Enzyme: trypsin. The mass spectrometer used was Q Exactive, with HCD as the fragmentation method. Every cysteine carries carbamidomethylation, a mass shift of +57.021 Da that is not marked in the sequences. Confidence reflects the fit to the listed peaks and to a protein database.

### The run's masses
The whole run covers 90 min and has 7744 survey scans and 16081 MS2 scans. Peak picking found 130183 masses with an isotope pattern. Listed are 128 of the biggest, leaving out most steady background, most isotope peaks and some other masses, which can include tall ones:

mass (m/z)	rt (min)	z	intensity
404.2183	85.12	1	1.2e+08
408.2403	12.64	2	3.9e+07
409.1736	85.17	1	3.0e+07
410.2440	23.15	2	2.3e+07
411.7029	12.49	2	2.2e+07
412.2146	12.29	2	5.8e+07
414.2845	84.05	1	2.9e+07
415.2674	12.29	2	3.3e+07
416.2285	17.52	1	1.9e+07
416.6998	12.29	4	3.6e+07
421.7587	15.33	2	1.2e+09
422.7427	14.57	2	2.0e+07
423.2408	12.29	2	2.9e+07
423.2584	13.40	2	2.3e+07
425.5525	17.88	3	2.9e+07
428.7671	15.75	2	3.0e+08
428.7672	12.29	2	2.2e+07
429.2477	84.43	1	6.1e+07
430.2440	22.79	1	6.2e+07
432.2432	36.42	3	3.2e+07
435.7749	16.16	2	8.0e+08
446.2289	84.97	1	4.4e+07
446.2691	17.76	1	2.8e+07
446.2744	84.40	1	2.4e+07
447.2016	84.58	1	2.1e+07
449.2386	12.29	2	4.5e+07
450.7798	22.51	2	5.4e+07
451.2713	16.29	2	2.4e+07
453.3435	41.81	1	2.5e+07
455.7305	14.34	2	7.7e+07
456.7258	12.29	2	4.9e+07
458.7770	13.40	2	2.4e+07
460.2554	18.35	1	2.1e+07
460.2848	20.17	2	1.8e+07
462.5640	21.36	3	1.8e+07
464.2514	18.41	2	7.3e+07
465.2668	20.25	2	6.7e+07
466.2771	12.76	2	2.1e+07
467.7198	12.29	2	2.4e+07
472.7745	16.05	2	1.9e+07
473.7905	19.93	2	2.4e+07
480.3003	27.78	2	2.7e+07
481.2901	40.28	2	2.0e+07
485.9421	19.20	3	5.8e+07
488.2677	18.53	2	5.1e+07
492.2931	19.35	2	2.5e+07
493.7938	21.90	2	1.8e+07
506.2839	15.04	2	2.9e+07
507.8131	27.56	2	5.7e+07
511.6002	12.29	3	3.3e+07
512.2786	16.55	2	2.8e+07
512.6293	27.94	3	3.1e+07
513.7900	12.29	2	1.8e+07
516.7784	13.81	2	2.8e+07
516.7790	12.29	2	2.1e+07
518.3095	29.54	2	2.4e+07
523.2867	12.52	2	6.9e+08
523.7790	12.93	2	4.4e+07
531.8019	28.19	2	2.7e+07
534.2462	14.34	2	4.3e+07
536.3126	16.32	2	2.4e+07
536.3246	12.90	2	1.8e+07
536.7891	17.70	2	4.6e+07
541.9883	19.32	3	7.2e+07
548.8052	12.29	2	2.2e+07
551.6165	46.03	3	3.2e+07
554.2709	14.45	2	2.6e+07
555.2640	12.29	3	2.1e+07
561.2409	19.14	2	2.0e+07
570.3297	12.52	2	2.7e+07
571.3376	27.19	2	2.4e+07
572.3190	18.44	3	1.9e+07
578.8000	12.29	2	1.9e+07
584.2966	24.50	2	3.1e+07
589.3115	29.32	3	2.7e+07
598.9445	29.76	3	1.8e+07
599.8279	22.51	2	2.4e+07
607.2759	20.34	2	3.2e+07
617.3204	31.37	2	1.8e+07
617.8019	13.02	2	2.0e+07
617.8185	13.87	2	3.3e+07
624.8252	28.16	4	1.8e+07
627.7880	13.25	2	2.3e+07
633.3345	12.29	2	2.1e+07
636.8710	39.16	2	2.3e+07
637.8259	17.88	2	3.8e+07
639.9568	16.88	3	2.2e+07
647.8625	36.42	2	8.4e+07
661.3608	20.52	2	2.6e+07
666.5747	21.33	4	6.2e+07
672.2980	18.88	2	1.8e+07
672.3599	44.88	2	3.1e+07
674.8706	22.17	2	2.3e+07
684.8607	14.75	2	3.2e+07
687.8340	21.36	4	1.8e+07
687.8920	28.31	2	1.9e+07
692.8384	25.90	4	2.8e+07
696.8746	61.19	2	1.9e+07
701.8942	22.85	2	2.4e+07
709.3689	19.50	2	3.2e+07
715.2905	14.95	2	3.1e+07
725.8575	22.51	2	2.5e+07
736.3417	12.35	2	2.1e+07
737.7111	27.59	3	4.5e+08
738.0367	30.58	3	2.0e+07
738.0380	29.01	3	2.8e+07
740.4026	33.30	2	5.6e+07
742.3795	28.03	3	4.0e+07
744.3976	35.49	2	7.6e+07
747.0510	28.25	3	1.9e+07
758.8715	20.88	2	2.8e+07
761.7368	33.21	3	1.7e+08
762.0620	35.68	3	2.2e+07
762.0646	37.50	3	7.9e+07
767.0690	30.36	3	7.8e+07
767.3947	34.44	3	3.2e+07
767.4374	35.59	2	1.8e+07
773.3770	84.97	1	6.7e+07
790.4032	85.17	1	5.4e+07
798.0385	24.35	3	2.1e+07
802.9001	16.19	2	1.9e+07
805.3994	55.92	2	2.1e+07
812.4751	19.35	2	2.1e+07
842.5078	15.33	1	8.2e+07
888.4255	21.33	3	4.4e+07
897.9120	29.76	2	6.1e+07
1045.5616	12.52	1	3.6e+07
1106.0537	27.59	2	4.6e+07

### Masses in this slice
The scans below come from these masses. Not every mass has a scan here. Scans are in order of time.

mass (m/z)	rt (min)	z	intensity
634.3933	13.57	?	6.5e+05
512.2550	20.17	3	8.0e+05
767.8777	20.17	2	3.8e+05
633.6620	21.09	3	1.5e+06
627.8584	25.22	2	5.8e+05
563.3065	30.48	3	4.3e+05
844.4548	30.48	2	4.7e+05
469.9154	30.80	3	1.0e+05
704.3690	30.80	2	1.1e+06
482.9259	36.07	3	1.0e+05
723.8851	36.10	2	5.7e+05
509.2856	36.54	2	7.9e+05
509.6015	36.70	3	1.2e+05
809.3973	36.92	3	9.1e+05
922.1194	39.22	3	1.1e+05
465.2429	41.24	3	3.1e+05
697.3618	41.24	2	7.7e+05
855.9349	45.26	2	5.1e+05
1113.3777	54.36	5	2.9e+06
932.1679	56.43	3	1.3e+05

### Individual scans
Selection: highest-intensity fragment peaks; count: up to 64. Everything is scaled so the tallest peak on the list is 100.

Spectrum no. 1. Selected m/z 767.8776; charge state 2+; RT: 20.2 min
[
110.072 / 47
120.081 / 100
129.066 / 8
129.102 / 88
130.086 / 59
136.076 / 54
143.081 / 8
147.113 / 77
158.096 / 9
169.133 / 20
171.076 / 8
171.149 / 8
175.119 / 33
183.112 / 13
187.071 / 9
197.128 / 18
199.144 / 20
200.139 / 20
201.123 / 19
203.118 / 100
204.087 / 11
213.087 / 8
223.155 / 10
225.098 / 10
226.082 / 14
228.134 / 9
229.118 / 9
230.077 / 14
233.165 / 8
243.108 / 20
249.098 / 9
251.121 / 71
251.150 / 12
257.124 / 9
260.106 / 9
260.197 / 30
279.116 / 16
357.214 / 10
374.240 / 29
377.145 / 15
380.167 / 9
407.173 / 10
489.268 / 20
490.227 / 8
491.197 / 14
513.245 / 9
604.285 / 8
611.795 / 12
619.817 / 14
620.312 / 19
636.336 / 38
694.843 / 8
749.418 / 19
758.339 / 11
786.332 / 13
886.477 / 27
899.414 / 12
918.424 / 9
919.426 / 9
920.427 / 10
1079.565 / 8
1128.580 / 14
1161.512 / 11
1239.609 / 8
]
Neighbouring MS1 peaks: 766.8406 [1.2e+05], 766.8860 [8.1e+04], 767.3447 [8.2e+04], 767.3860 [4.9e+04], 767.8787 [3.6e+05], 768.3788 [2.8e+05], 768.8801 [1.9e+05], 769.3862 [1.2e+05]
Top candidate: FMQNQHIFDNLK
Probability: 99%
Fragment matches:
y1	147.11
y2	260.20
y3	374.24
y4	489.27
y5	636.34
y6	749.42
y7	886.48
y9	1128.58
b2	279.12
b3	407.17
b6	786.33
b7	899.41
b9	1161.51
y1-18	129.10
y1-17	130.09
y3-17	357.21
y10-17	1239.61
y10-18^2+	619.82
y10-17^2+	620.31
a2	251.12
a6	758.34
internal-NL-28	200.14
internal-HI-28	223.16
internal-NL	228.13
internal-DN	230.08
internal-QN	243.11
internal-HI	251.15
internal-MQ	260.11
internal-FDN	377.15
internal-NQH	380.17
internal-IFDN	490.23
internal-HIFD	513.25
Imm-H	110.07
Imm-F	120.08

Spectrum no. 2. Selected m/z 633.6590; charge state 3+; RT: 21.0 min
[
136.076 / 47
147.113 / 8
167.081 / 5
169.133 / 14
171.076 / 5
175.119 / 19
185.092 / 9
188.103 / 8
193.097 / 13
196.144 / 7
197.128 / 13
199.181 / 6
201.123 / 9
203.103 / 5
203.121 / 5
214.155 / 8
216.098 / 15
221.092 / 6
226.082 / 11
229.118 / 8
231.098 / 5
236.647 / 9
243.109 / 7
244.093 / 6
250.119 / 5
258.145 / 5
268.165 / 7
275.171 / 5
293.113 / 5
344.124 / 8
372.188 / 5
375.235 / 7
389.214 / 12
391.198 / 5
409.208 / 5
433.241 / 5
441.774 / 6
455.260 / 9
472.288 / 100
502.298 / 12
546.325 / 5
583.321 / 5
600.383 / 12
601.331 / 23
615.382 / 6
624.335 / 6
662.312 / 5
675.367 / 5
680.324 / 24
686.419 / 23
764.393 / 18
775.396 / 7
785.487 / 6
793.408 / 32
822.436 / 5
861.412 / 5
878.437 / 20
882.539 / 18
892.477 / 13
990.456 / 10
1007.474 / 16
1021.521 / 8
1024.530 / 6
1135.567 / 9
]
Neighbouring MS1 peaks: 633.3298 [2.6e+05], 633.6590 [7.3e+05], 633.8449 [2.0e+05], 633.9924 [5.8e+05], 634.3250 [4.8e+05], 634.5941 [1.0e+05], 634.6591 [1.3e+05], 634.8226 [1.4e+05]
Top candidate: KGYTTEIVENYEPSLR
Probability: 99%
Fragment matches:
y1	175.12
y3	375.24
y4	472.29
y4^2+	236.65
y5	601.33
y6	764.39
y7	878.44
y8	1007.47
b6	680.32
b7	793.41
b8	892.48
b9	1021.52
b10	1135.57
y4-17	455.26
y5-18	583.32
y7-17	861.41
y8-17	990.46
b6-18	662.31
b7-18	775.40
internal-PS-18	167.08
internal-PS	185.09
internal-GY-28	193.10
internal-SL	201.12
internal-TT	203.10
internal-EN-28	216.10
internal-GY	221.09
internal-EN-18	226.08
internal-VE	229.12
internal-TE	231.10
internal-EN	244.09
internal-YE	293.11
Imm-Y	136.08

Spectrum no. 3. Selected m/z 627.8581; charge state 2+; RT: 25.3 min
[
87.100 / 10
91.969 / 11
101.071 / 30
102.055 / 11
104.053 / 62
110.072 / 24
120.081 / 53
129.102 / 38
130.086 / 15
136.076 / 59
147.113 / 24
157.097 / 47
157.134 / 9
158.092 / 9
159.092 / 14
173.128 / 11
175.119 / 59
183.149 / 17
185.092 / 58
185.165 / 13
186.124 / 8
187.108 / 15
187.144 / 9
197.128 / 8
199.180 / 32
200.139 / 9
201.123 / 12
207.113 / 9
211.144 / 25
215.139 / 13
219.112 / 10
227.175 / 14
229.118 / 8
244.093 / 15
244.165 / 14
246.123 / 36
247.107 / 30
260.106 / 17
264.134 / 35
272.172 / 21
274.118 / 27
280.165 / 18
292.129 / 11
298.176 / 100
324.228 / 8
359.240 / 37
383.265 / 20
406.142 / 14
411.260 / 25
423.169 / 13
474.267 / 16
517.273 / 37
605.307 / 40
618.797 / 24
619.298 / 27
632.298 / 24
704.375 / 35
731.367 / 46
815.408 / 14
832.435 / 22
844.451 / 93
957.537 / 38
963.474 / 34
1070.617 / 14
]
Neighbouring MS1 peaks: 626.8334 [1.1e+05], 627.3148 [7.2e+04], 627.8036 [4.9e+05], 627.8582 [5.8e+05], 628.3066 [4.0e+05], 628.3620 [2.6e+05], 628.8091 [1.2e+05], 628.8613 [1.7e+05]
Top candidate: SPLIIVDNVER
Probability: 99%
Fragment matches:
y1	175.12
y4	517.27
y5	632.30
y6	731.37
y7	844.45
y8	957.54
y9	1070.62
b2	185.09
b3	298.18
b4	411.26
y1-17	158.09
b3-18	280.17
a2	157.10
a4	383.27
internal-PLI	324.23
Imm-E	102.06

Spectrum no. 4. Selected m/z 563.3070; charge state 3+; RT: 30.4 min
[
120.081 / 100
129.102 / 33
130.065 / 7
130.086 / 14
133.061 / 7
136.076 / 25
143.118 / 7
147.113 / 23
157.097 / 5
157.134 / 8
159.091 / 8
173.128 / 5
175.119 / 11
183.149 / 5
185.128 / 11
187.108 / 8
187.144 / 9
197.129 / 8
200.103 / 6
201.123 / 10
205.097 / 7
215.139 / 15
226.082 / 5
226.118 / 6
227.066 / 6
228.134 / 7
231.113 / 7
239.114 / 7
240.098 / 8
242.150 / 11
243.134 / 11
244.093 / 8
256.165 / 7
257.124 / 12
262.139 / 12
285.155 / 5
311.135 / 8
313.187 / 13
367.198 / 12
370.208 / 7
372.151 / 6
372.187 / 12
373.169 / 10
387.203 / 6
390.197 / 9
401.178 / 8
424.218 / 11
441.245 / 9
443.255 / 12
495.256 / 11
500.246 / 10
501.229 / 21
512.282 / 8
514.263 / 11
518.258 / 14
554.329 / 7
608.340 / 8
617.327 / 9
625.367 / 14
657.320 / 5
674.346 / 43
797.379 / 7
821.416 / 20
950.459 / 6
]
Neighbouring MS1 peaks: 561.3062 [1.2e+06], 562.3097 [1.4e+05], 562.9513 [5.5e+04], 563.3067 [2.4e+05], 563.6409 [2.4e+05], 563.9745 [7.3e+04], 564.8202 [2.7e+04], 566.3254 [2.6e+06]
Top candidate: LQQALALEFGVQQDK
Probability: 99%
Fragment matches:
y1	147.11
y2	262.14
y3	390.20
y4	518.26
y5	617.33
y6	674.35
y7	821.42
y8	950.46
b2	242.15
b3	370.21
b4	441.25
b5	554.33
b6	625.37
y1-18	129.10
y1-17	130.09
y3-18	372.19
y3-17	373.17
y4-18	500.25
y4-17	501.23
y6-17	657.32
b4-17	424.22
b6-17	608.34
internal-GV	157.10
internal-AL-28	157.13
internal-AL	185.13
internal-QA	200.10
internal-FG	205.10
internal-LE-28	215.14
internal-VQ	228.13
internal-LE	243.13
internal-QD	244.09
internal-ALA	256.17
internal-QQ	257.12
internal-GVQ	285.16
internal-QAL	313.19
internal-QQD	372.15
Imm-F	120.08

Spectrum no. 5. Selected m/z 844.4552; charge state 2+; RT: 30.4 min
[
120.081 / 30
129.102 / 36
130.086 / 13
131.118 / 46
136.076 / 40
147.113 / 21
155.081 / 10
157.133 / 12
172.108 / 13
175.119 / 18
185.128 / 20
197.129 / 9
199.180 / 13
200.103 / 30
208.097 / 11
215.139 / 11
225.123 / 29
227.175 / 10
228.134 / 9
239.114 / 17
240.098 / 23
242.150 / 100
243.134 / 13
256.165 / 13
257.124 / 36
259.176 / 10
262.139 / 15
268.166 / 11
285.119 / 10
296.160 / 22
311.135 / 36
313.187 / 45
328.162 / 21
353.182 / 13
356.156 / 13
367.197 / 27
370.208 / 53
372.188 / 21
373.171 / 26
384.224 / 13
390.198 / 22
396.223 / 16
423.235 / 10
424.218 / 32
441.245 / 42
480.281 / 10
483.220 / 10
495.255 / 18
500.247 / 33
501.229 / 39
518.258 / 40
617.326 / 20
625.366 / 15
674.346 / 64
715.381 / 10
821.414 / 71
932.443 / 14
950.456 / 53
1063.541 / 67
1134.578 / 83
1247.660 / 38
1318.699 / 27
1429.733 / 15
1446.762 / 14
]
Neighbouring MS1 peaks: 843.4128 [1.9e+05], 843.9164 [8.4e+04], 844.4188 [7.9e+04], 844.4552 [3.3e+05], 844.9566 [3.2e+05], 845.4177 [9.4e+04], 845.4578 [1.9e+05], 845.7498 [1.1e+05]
Same neutral mass as scan 4, at another charge and at about the same time. Recurring here: that scan's y1, y2, y3, y4, y5, y6, y7 and y8.
Top candidate: LQQALALEFGVQQDK
Probability: 99%
Fragment matches:
y1	147.11
y2	262.14
y3	390.20
y4	518.26
y5	617.33
y6	674.35
y7	821.41
y8	950.46
y9	1063.54
y10	1134.58
y11	1247.66
y12	1318.70
y13	1446.76
b2	242.15
b3	370.21
b4	441.25
b6	625.37
y1-18	129.10
y1-17	130.09
y3-18	372.19
y3-17	373.17
y4-18	500.25
y4-17	501.23
y8-18	932.44
y13-17	1429.73
b2-17	225.12
b3-17	353.18
b4-18	423.24
b4-17	424.22
internal-AL-28	157.13
internal-QA-28	172.11
internal-AL	185.13
internal-QA	200.10
internal-LE-28	215.14
internal-VQ	228.13
internal-LE	243.13
internal-ALA	256.17
internal-QQ	257.12
internal-QAL	313.19
internal-QQA	328.16
internal-QALA	384.22
Imm-F	120.08

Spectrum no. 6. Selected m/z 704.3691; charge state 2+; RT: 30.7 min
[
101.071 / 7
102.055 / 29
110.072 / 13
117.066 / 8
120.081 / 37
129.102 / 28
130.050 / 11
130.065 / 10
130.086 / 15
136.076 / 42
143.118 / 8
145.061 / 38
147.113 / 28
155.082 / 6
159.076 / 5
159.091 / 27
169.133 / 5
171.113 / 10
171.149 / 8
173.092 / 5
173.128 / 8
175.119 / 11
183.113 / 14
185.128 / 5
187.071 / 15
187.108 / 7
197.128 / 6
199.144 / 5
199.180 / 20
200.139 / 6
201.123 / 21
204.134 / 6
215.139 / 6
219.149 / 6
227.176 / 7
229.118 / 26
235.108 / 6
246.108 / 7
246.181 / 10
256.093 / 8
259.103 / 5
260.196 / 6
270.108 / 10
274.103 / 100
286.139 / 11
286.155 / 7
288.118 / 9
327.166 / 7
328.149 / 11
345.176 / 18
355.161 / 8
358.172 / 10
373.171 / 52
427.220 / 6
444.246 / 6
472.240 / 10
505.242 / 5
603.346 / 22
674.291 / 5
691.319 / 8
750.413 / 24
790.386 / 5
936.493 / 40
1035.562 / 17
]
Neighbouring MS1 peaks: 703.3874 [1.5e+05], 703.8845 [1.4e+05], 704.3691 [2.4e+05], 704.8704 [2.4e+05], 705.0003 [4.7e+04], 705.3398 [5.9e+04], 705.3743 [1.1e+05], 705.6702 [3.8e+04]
Top candidate: SGEVVWFGSNVVK
Probability: 99%
Fragment matches:
y1	147.11
y2	246.18
y6	603.35
y7	750.41
y8	936.49
y9	1035.56
b2	145.06
b3	274.10
b4	373.17
b5	472.24
y1-18	129.10
y1-17	130.09
b3-18	256.09
b4-18	355.16
a2	117.07
a3	246.11
a4	345.18
a5	444.25
internal-GE-28	159.08
internal-VV-28	171.15
internal-GE	187.07
internal-VV	199.14
internal-EV-28	201.12
internal-EV	229.12
internal-GSN	259.10
internal-GEV	286.14
internal-VW	286.16
internal-GSNV	358.17
Imm-E	102.06
Imm-F	120.08
Imm-W	159.09

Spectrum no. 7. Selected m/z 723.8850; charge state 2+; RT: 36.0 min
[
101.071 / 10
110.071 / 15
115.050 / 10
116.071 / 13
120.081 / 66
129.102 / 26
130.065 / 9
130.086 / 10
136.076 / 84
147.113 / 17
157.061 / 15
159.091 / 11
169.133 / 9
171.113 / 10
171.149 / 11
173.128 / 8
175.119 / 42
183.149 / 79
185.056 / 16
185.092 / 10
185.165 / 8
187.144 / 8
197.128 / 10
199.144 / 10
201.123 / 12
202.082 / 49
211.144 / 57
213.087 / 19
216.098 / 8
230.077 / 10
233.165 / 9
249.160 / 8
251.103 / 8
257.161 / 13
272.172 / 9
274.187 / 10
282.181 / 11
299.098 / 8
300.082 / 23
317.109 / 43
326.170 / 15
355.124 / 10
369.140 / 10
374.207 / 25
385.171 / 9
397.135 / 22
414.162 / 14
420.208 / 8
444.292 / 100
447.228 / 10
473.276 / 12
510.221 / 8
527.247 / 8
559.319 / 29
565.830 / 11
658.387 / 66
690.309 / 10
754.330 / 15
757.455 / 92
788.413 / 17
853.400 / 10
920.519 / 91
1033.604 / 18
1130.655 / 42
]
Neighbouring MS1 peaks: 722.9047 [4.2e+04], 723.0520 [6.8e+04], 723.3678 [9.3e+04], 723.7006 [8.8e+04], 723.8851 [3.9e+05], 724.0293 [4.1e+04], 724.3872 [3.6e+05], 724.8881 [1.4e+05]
Top candidate: SNDPLYVVDGIVR
Probability: 99%
Fragment matches:
y1	175.12
y2	274.19
y4	444.29
y5	559.32
y6	658.39
y7	757.46
y8	920.52
y9	1033.60
y10	1130.66
y10^2+	565.83
b2	202.08
b3	317.11
b4	414.16
b5	527.25
b6	690.31
y2-17	257.16
b2-17	185.06
b3-18	299.10
b3-17	300.08
b4-17	397.14
b5-17	510.22
internal-GI	171.11
internal-VV-28	171.15
internal-PL-28	183.15
internal-DP-28	185.09
internal-VV	199.14
internal-PL	211.14
internal-DP	213.09
internal-ND	230.08
internal-DPL	326.17
internal-PLY	374.21
internal-PLYV	473.28
Imm-Y	136.08

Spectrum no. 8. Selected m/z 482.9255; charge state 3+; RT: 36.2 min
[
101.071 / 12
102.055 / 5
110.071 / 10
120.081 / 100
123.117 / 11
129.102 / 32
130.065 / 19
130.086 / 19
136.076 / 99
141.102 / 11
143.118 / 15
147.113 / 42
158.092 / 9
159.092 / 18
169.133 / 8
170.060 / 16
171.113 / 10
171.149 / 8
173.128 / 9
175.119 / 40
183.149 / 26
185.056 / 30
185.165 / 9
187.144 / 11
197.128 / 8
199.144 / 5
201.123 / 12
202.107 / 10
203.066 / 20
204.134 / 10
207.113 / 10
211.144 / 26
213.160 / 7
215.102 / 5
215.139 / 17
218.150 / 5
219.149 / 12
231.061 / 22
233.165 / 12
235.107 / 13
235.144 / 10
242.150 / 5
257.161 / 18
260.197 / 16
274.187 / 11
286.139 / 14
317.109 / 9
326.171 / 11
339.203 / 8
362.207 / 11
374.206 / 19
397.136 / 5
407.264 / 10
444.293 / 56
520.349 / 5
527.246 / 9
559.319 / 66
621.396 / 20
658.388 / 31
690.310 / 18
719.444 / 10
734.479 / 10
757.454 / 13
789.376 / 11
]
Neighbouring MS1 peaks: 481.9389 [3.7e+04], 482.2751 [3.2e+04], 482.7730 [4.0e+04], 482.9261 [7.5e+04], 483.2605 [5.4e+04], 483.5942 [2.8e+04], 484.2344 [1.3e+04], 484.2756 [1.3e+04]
Same neutral mass as scan 7, in a different charge state and at about the same time. Shared peaks include that scan's b5, b6, y1, y2, y4, y5, y6 and y7.
Top candidate: SNDPLYVVDGIVR
Probability: 98%
Fragment matches:
y1	175.12
y2	274.19
y4	444.29
y5	559.32
y6	658.39
y7	757.45
b3	317.11
b5	527.25
b6	690.31
b7	789.38
y1-17	158.09
y2-17	257.16
b2-17	185.06
b4-17	397.14
internal-DGI	286.14
internal-DPL	326.17
internal-YVV	362.21
internal-PLY	374.21
Imm-Y	136.08

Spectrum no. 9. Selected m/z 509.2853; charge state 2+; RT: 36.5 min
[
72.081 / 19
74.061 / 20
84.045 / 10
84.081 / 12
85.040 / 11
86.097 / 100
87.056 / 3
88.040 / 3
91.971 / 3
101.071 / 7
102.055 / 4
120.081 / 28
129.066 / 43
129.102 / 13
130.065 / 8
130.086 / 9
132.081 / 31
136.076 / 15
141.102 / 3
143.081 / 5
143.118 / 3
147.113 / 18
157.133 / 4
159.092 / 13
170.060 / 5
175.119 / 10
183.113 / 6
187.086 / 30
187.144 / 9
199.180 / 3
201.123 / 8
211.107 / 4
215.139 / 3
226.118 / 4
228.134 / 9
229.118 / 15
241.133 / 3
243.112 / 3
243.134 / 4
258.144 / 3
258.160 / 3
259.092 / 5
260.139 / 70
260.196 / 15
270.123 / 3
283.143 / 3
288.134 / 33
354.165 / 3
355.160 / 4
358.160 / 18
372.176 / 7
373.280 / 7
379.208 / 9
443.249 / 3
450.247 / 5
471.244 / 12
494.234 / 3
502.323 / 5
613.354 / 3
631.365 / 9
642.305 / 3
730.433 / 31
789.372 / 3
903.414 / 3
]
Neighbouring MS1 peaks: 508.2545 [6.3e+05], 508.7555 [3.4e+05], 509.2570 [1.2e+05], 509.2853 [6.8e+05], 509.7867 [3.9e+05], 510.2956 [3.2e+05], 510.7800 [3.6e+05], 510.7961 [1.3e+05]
Top candidate: TWVEELLK
Probability: 99%
Fragment matches:
y1	147.11
y2	260.20
y3	373.28
y4	502.32
y5	631.37
y6	730.43
b2	288.13
y1-18	129.10
y1-17	130.09
y5-18	613.35
y7-17^2+	450.25
b2-18	270.12
a1	74.06
a2	260.14
internal-VE-28	201.12
internal-VE-18	211.11
internal-EL-28	215.14
internal-VE	229.12
internal-EL	243.13
internal-EE	259.09
internal-EEL-18	354.17
internal-VEE	358.16
internal-EEL	372.18
internal-VEEL	471.24
Imm-V	72.08
Imm-E-18	84.05
Imm-K-17	84.08
Imm-L/I	86.10
Imm-E	102.06
Imm-W	159.09

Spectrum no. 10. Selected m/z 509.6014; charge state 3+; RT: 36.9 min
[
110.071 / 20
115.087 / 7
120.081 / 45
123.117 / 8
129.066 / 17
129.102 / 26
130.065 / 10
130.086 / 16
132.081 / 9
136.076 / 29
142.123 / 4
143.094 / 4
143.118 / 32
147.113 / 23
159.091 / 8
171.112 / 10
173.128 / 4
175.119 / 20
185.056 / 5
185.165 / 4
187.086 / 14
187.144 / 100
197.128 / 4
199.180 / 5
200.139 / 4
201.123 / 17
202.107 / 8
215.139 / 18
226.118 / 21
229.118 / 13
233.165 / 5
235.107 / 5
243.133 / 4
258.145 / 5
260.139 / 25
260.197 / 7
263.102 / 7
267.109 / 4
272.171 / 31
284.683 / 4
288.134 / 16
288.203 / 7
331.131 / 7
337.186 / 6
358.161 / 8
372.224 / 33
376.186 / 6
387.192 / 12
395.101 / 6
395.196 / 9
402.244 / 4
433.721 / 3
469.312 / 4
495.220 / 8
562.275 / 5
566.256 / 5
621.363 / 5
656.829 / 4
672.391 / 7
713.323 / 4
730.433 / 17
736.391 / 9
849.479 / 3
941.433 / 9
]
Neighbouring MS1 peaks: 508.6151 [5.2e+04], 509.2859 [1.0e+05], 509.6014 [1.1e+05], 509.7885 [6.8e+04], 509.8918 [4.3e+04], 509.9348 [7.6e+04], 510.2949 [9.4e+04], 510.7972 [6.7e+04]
Top candidate: TLFDLAHELDPQK
Probability: 90%
Fragment matches:
y1	147.11
y3	372.22
y7^2+	433.72
y11^2+	656.83
b2	215.14
y1-18	129.10
y1-17	130.09
y2-17	258.15
b2-18	197.13
a2	187.14
internal-ELD	358.16
internal-LFD	376.19
internal-HELD	495.22
Imm-H	110.07
Imm-F	120.08

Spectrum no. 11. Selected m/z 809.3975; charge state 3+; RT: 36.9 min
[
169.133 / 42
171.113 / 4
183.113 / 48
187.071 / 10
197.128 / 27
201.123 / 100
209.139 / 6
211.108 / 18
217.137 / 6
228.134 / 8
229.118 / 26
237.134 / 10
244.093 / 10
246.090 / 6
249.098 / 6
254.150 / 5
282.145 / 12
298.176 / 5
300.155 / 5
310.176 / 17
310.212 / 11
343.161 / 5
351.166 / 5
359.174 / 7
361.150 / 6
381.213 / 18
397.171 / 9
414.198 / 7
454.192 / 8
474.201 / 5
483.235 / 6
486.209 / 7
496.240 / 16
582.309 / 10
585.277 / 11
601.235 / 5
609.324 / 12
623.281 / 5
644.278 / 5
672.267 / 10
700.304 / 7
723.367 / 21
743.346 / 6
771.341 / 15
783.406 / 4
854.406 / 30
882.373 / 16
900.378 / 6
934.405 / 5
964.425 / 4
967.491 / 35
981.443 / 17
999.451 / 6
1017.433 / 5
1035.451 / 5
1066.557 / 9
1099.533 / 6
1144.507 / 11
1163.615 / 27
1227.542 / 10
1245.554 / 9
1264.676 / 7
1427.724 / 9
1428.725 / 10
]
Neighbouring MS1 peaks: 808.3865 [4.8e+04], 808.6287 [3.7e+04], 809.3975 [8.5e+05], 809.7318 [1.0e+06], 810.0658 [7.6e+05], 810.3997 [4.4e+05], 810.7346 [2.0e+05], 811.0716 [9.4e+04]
Top candidate: EVADGYQHVYTPVLMNLDAYK
Probability: 99%
Fragment matches:
y2	310.18
y3	381.21
y4	496.24
y5	609.32
y6	723.37
y7	854.41
y8	967.49
y9	1066.56
y10	1163.62
y10^2+	582.31
y12	1427.72
y19^2+	1099.53
b2	229.12
b3	300.16
b8	900.38
b9	999.45
b2-18	211.11
b3-18	282.15
b4-18	397.17
b5-18	454.19
b8-18	882.37
b9-18	981.44
b10-18	1144.51
b11-18	1245.55
b11-18^2+	623.28
a2	201.12
internal-PV-28	169.13
internal-VA	171.11
internal-AD	187.07
internal-PV	197.13
internal-HV-28	209.14
internal-NL	228.13
internal-HV	237.13
internal-ADG	244.09
internal-MN	246.09
internal-TPV	298.18
internal-PVL	310.21
internal-NLD	343.16
internal-LMN	359.17
internal-NLDA	414.20
internal-MNLD	474.20
internal-GYQH	486.21
y12 isotope	1428.73

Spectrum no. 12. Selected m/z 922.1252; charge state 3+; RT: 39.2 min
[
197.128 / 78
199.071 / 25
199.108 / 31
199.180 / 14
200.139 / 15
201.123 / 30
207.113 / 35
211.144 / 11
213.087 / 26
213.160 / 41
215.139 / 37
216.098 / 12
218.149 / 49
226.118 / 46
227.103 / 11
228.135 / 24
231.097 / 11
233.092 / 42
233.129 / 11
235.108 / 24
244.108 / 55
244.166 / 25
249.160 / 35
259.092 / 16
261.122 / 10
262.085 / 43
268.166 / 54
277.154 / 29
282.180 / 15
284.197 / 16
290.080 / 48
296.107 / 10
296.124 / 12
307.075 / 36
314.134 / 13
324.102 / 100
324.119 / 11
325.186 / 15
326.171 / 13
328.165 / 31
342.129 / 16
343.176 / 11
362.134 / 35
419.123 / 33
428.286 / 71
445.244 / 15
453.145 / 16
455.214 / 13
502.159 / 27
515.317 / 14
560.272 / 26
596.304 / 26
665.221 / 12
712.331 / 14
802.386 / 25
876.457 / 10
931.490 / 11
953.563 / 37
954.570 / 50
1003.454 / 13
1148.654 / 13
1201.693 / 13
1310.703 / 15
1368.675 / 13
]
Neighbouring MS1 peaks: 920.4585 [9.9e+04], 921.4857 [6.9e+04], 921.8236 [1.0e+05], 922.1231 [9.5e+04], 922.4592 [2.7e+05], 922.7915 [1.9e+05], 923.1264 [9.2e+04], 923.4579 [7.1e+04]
Top candidate: YCEETIVDPTFVYGHPVEISPLAK
Probability: 90%
Fragment matches:
y2	218.15
y4	428.29
y5	515.32
y9	953.56
y12	1310.70
b2	324.10
b3	453.15
y2-18	200.14
y2-17	201.12
y5-18^2+	249.16
b5-18	665.22
a2	296.11
internal-PLA	282.18
internal-DPT-18	296.12
internal-DPT	314.13
internal-PVE	326.17
internal-CEE	419.12
internal-PTFV	445.24

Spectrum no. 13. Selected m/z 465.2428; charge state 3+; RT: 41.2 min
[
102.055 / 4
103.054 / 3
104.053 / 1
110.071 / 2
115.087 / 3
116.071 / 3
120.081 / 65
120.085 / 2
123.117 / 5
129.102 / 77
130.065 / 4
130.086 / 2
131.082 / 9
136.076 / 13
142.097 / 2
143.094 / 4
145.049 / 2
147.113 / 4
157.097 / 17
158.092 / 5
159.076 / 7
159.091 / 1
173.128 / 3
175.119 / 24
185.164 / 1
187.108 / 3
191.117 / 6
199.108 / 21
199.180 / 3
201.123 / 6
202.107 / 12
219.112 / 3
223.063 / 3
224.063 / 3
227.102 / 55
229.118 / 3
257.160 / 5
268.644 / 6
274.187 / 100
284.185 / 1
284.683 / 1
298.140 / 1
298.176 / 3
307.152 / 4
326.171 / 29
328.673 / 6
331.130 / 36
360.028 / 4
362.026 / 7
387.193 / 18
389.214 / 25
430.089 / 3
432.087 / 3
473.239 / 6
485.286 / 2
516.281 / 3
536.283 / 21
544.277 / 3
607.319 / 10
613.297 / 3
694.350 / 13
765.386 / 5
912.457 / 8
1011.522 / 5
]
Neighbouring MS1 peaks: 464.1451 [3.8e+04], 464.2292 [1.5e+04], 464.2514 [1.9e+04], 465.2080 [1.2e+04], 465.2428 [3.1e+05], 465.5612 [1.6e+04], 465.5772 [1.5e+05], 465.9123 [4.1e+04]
Top candidate: GVPEVFASAFDVR
Probability: 99%
Fragment matches:
y1	175.12
y2	274.19
y3	389.21
y4	536.28
y4^2+	268.64
y5	607.32
y6	694.35
y7	765.39
y8	912.46
y9	1011.52
b2	157.10
y1-17	158.09
y2-17	257.16
a2	129.10
internal-AS-28	131.08
internal-AS	159.08
internal-FA-28	191.12
internal-PE-28	199.11
internal-EV-28	201.12
internal-FA	219.11
internal-PE	227.10
internal-EV	229.12
internal-VPE	326.17
internal-PEVF	473.24
internal-PEVFA	544.28
Imm-E	102.06
Imm-F	120.08

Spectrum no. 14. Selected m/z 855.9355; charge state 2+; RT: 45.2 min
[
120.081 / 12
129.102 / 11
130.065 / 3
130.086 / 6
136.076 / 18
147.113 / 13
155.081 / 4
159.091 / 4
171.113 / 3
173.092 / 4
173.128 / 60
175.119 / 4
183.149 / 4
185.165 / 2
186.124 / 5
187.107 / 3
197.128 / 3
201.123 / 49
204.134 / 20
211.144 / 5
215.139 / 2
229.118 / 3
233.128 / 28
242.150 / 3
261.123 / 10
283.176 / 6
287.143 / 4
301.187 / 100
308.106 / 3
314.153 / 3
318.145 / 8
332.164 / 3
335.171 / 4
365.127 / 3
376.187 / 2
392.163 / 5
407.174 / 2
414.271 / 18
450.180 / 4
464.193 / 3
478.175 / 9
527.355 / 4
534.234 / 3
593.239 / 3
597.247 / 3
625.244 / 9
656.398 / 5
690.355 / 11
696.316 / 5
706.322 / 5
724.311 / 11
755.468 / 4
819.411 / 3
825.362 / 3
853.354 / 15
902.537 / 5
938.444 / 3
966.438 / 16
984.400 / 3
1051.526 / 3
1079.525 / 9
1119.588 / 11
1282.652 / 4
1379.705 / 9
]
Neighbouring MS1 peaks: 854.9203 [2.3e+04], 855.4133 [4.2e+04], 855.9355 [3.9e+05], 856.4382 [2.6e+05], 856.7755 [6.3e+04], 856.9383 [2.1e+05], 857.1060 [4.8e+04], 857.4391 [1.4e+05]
Top candidate: SIMPYGCFVEILPGK
Probability: 99%
Fragment matches:
y1	147.11
y2	204.13
y3	301.19
y4	414.27
y5	527.36
y6	656.40
y7	755.47
y8	902.54
y10	1119.59
y11	1282.65
y12	1379.71
y12^2+	690.36
b2	201.12
b3	332.16
y1-18	129.10
y1-17	130.09
y2-18	186.12
y2-17	187.11
y3-18	283.18
b3-18	314.15
a2	173.13
internal-PG	155.08
internal-LP-28	183.15
internal-LP	211.14
internal-VE	229.12
internal-PY-28	233.13
internal-PY	261.12
internal-CF	308.11
internal-PYG	318.15
internal-GCF	365.13
internal-FVE	376.19
internal-MPY	392.16
internal-CFV	407.17
internal-GCFV	464.19
internal-PYGC	478.18
internal-PYGCF	625.24
internal-PYGCFV	724.31
Imm-F	120.08
Imm-Y	136.08

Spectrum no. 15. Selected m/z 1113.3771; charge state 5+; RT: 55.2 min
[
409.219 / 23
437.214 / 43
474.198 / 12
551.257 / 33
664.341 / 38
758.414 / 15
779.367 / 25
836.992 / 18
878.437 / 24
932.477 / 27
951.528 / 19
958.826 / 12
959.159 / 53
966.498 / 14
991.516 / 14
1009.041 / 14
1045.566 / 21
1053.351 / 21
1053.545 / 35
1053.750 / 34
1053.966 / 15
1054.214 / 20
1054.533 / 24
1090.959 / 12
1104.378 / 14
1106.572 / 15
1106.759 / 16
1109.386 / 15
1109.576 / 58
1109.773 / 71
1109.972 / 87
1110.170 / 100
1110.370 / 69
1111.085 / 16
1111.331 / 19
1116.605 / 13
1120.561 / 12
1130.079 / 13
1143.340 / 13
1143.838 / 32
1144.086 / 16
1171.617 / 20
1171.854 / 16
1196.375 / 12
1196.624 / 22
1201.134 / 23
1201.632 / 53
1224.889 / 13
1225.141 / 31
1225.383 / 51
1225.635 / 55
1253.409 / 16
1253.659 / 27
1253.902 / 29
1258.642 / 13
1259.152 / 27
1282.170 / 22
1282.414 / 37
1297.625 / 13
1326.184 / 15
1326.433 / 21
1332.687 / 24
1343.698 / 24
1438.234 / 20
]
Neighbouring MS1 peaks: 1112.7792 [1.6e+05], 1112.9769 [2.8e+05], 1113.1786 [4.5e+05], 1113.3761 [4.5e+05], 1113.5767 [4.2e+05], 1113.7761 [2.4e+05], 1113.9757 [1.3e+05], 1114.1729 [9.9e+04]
Top candidate: no reliable match

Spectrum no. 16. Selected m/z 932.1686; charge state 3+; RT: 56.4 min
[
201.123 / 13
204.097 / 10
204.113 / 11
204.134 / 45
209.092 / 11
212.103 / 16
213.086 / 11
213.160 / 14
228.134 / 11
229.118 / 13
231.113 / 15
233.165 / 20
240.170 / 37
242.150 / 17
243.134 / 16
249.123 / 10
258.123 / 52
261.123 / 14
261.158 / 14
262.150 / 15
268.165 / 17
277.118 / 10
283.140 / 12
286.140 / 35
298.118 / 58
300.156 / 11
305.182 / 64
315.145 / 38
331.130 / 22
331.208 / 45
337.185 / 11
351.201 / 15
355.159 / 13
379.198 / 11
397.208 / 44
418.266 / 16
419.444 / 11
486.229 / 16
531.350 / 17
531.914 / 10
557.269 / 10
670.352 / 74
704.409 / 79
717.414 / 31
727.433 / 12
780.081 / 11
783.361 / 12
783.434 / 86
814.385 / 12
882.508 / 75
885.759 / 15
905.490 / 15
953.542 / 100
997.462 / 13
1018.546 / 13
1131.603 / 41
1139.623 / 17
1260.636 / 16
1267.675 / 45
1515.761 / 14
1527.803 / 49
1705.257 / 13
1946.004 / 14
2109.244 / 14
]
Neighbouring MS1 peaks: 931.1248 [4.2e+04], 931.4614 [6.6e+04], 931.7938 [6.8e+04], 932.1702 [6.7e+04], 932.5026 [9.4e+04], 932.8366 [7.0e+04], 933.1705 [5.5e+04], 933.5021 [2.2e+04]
Top candidate: DRVDAILVAWQPGIEGGNSVADILTGK
Probability: 99%
Fragment matches:
y2	204.13
y3	305.18
y4	418.27
y5	531.35
y7	717.41
y12	1131.60
y13	1260.64
y16	1527.80
b4	486.23
b5	557.27
b6	670.35
b7	783.43
b8	882.51
b9	953.54
b10	1139.62
b11	1267.68
y4-17^2+	201.12
internal-LV	213.16
internal-DI	229.12
internal-IE	243.13
internal-AW	258.12
internal-PGI	268.17
internal-QPG	283.14
internal-VDA	286.14
internal-DAI	300.16
internal-WQ	315.15
internal-PGIE	397.21

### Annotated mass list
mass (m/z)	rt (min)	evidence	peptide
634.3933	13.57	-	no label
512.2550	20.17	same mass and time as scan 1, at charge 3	FMQNQHIFDNLK
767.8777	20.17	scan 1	FMQNQHIFDNLK
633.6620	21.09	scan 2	KGYTTEIVENYEPSLR
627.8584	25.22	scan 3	SPLIIVDNVER
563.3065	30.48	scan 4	LQQALALEFGVQQDK
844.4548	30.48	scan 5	LQQALALEFGVQQDK
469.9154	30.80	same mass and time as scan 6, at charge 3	SGEVVWFGSNVVK
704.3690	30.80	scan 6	SGEVVWFGSNVVK
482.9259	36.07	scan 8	SNDPLYVVDGIVR
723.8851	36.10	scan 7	SNDPLYVVDGIVR
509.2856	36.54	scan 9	TWVEELLK
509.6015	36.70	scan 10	TLFDLAHELDPQK
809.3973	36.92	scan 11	EVADGYQHVYTPVLMNLDAYK
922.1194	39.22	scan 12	YCEETIVDPTFVYGHPVEISPLAK
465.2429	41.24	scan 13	GVPEVFASAFDVR
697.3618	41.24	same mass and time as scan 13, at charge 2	GVPEVFASAFDVR
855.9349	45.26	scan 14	SIMPYGCFVEILPGK
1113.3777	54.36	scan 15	no label
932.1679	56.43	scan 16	DRVDAILVAWQPGIEGGNSVADILTGK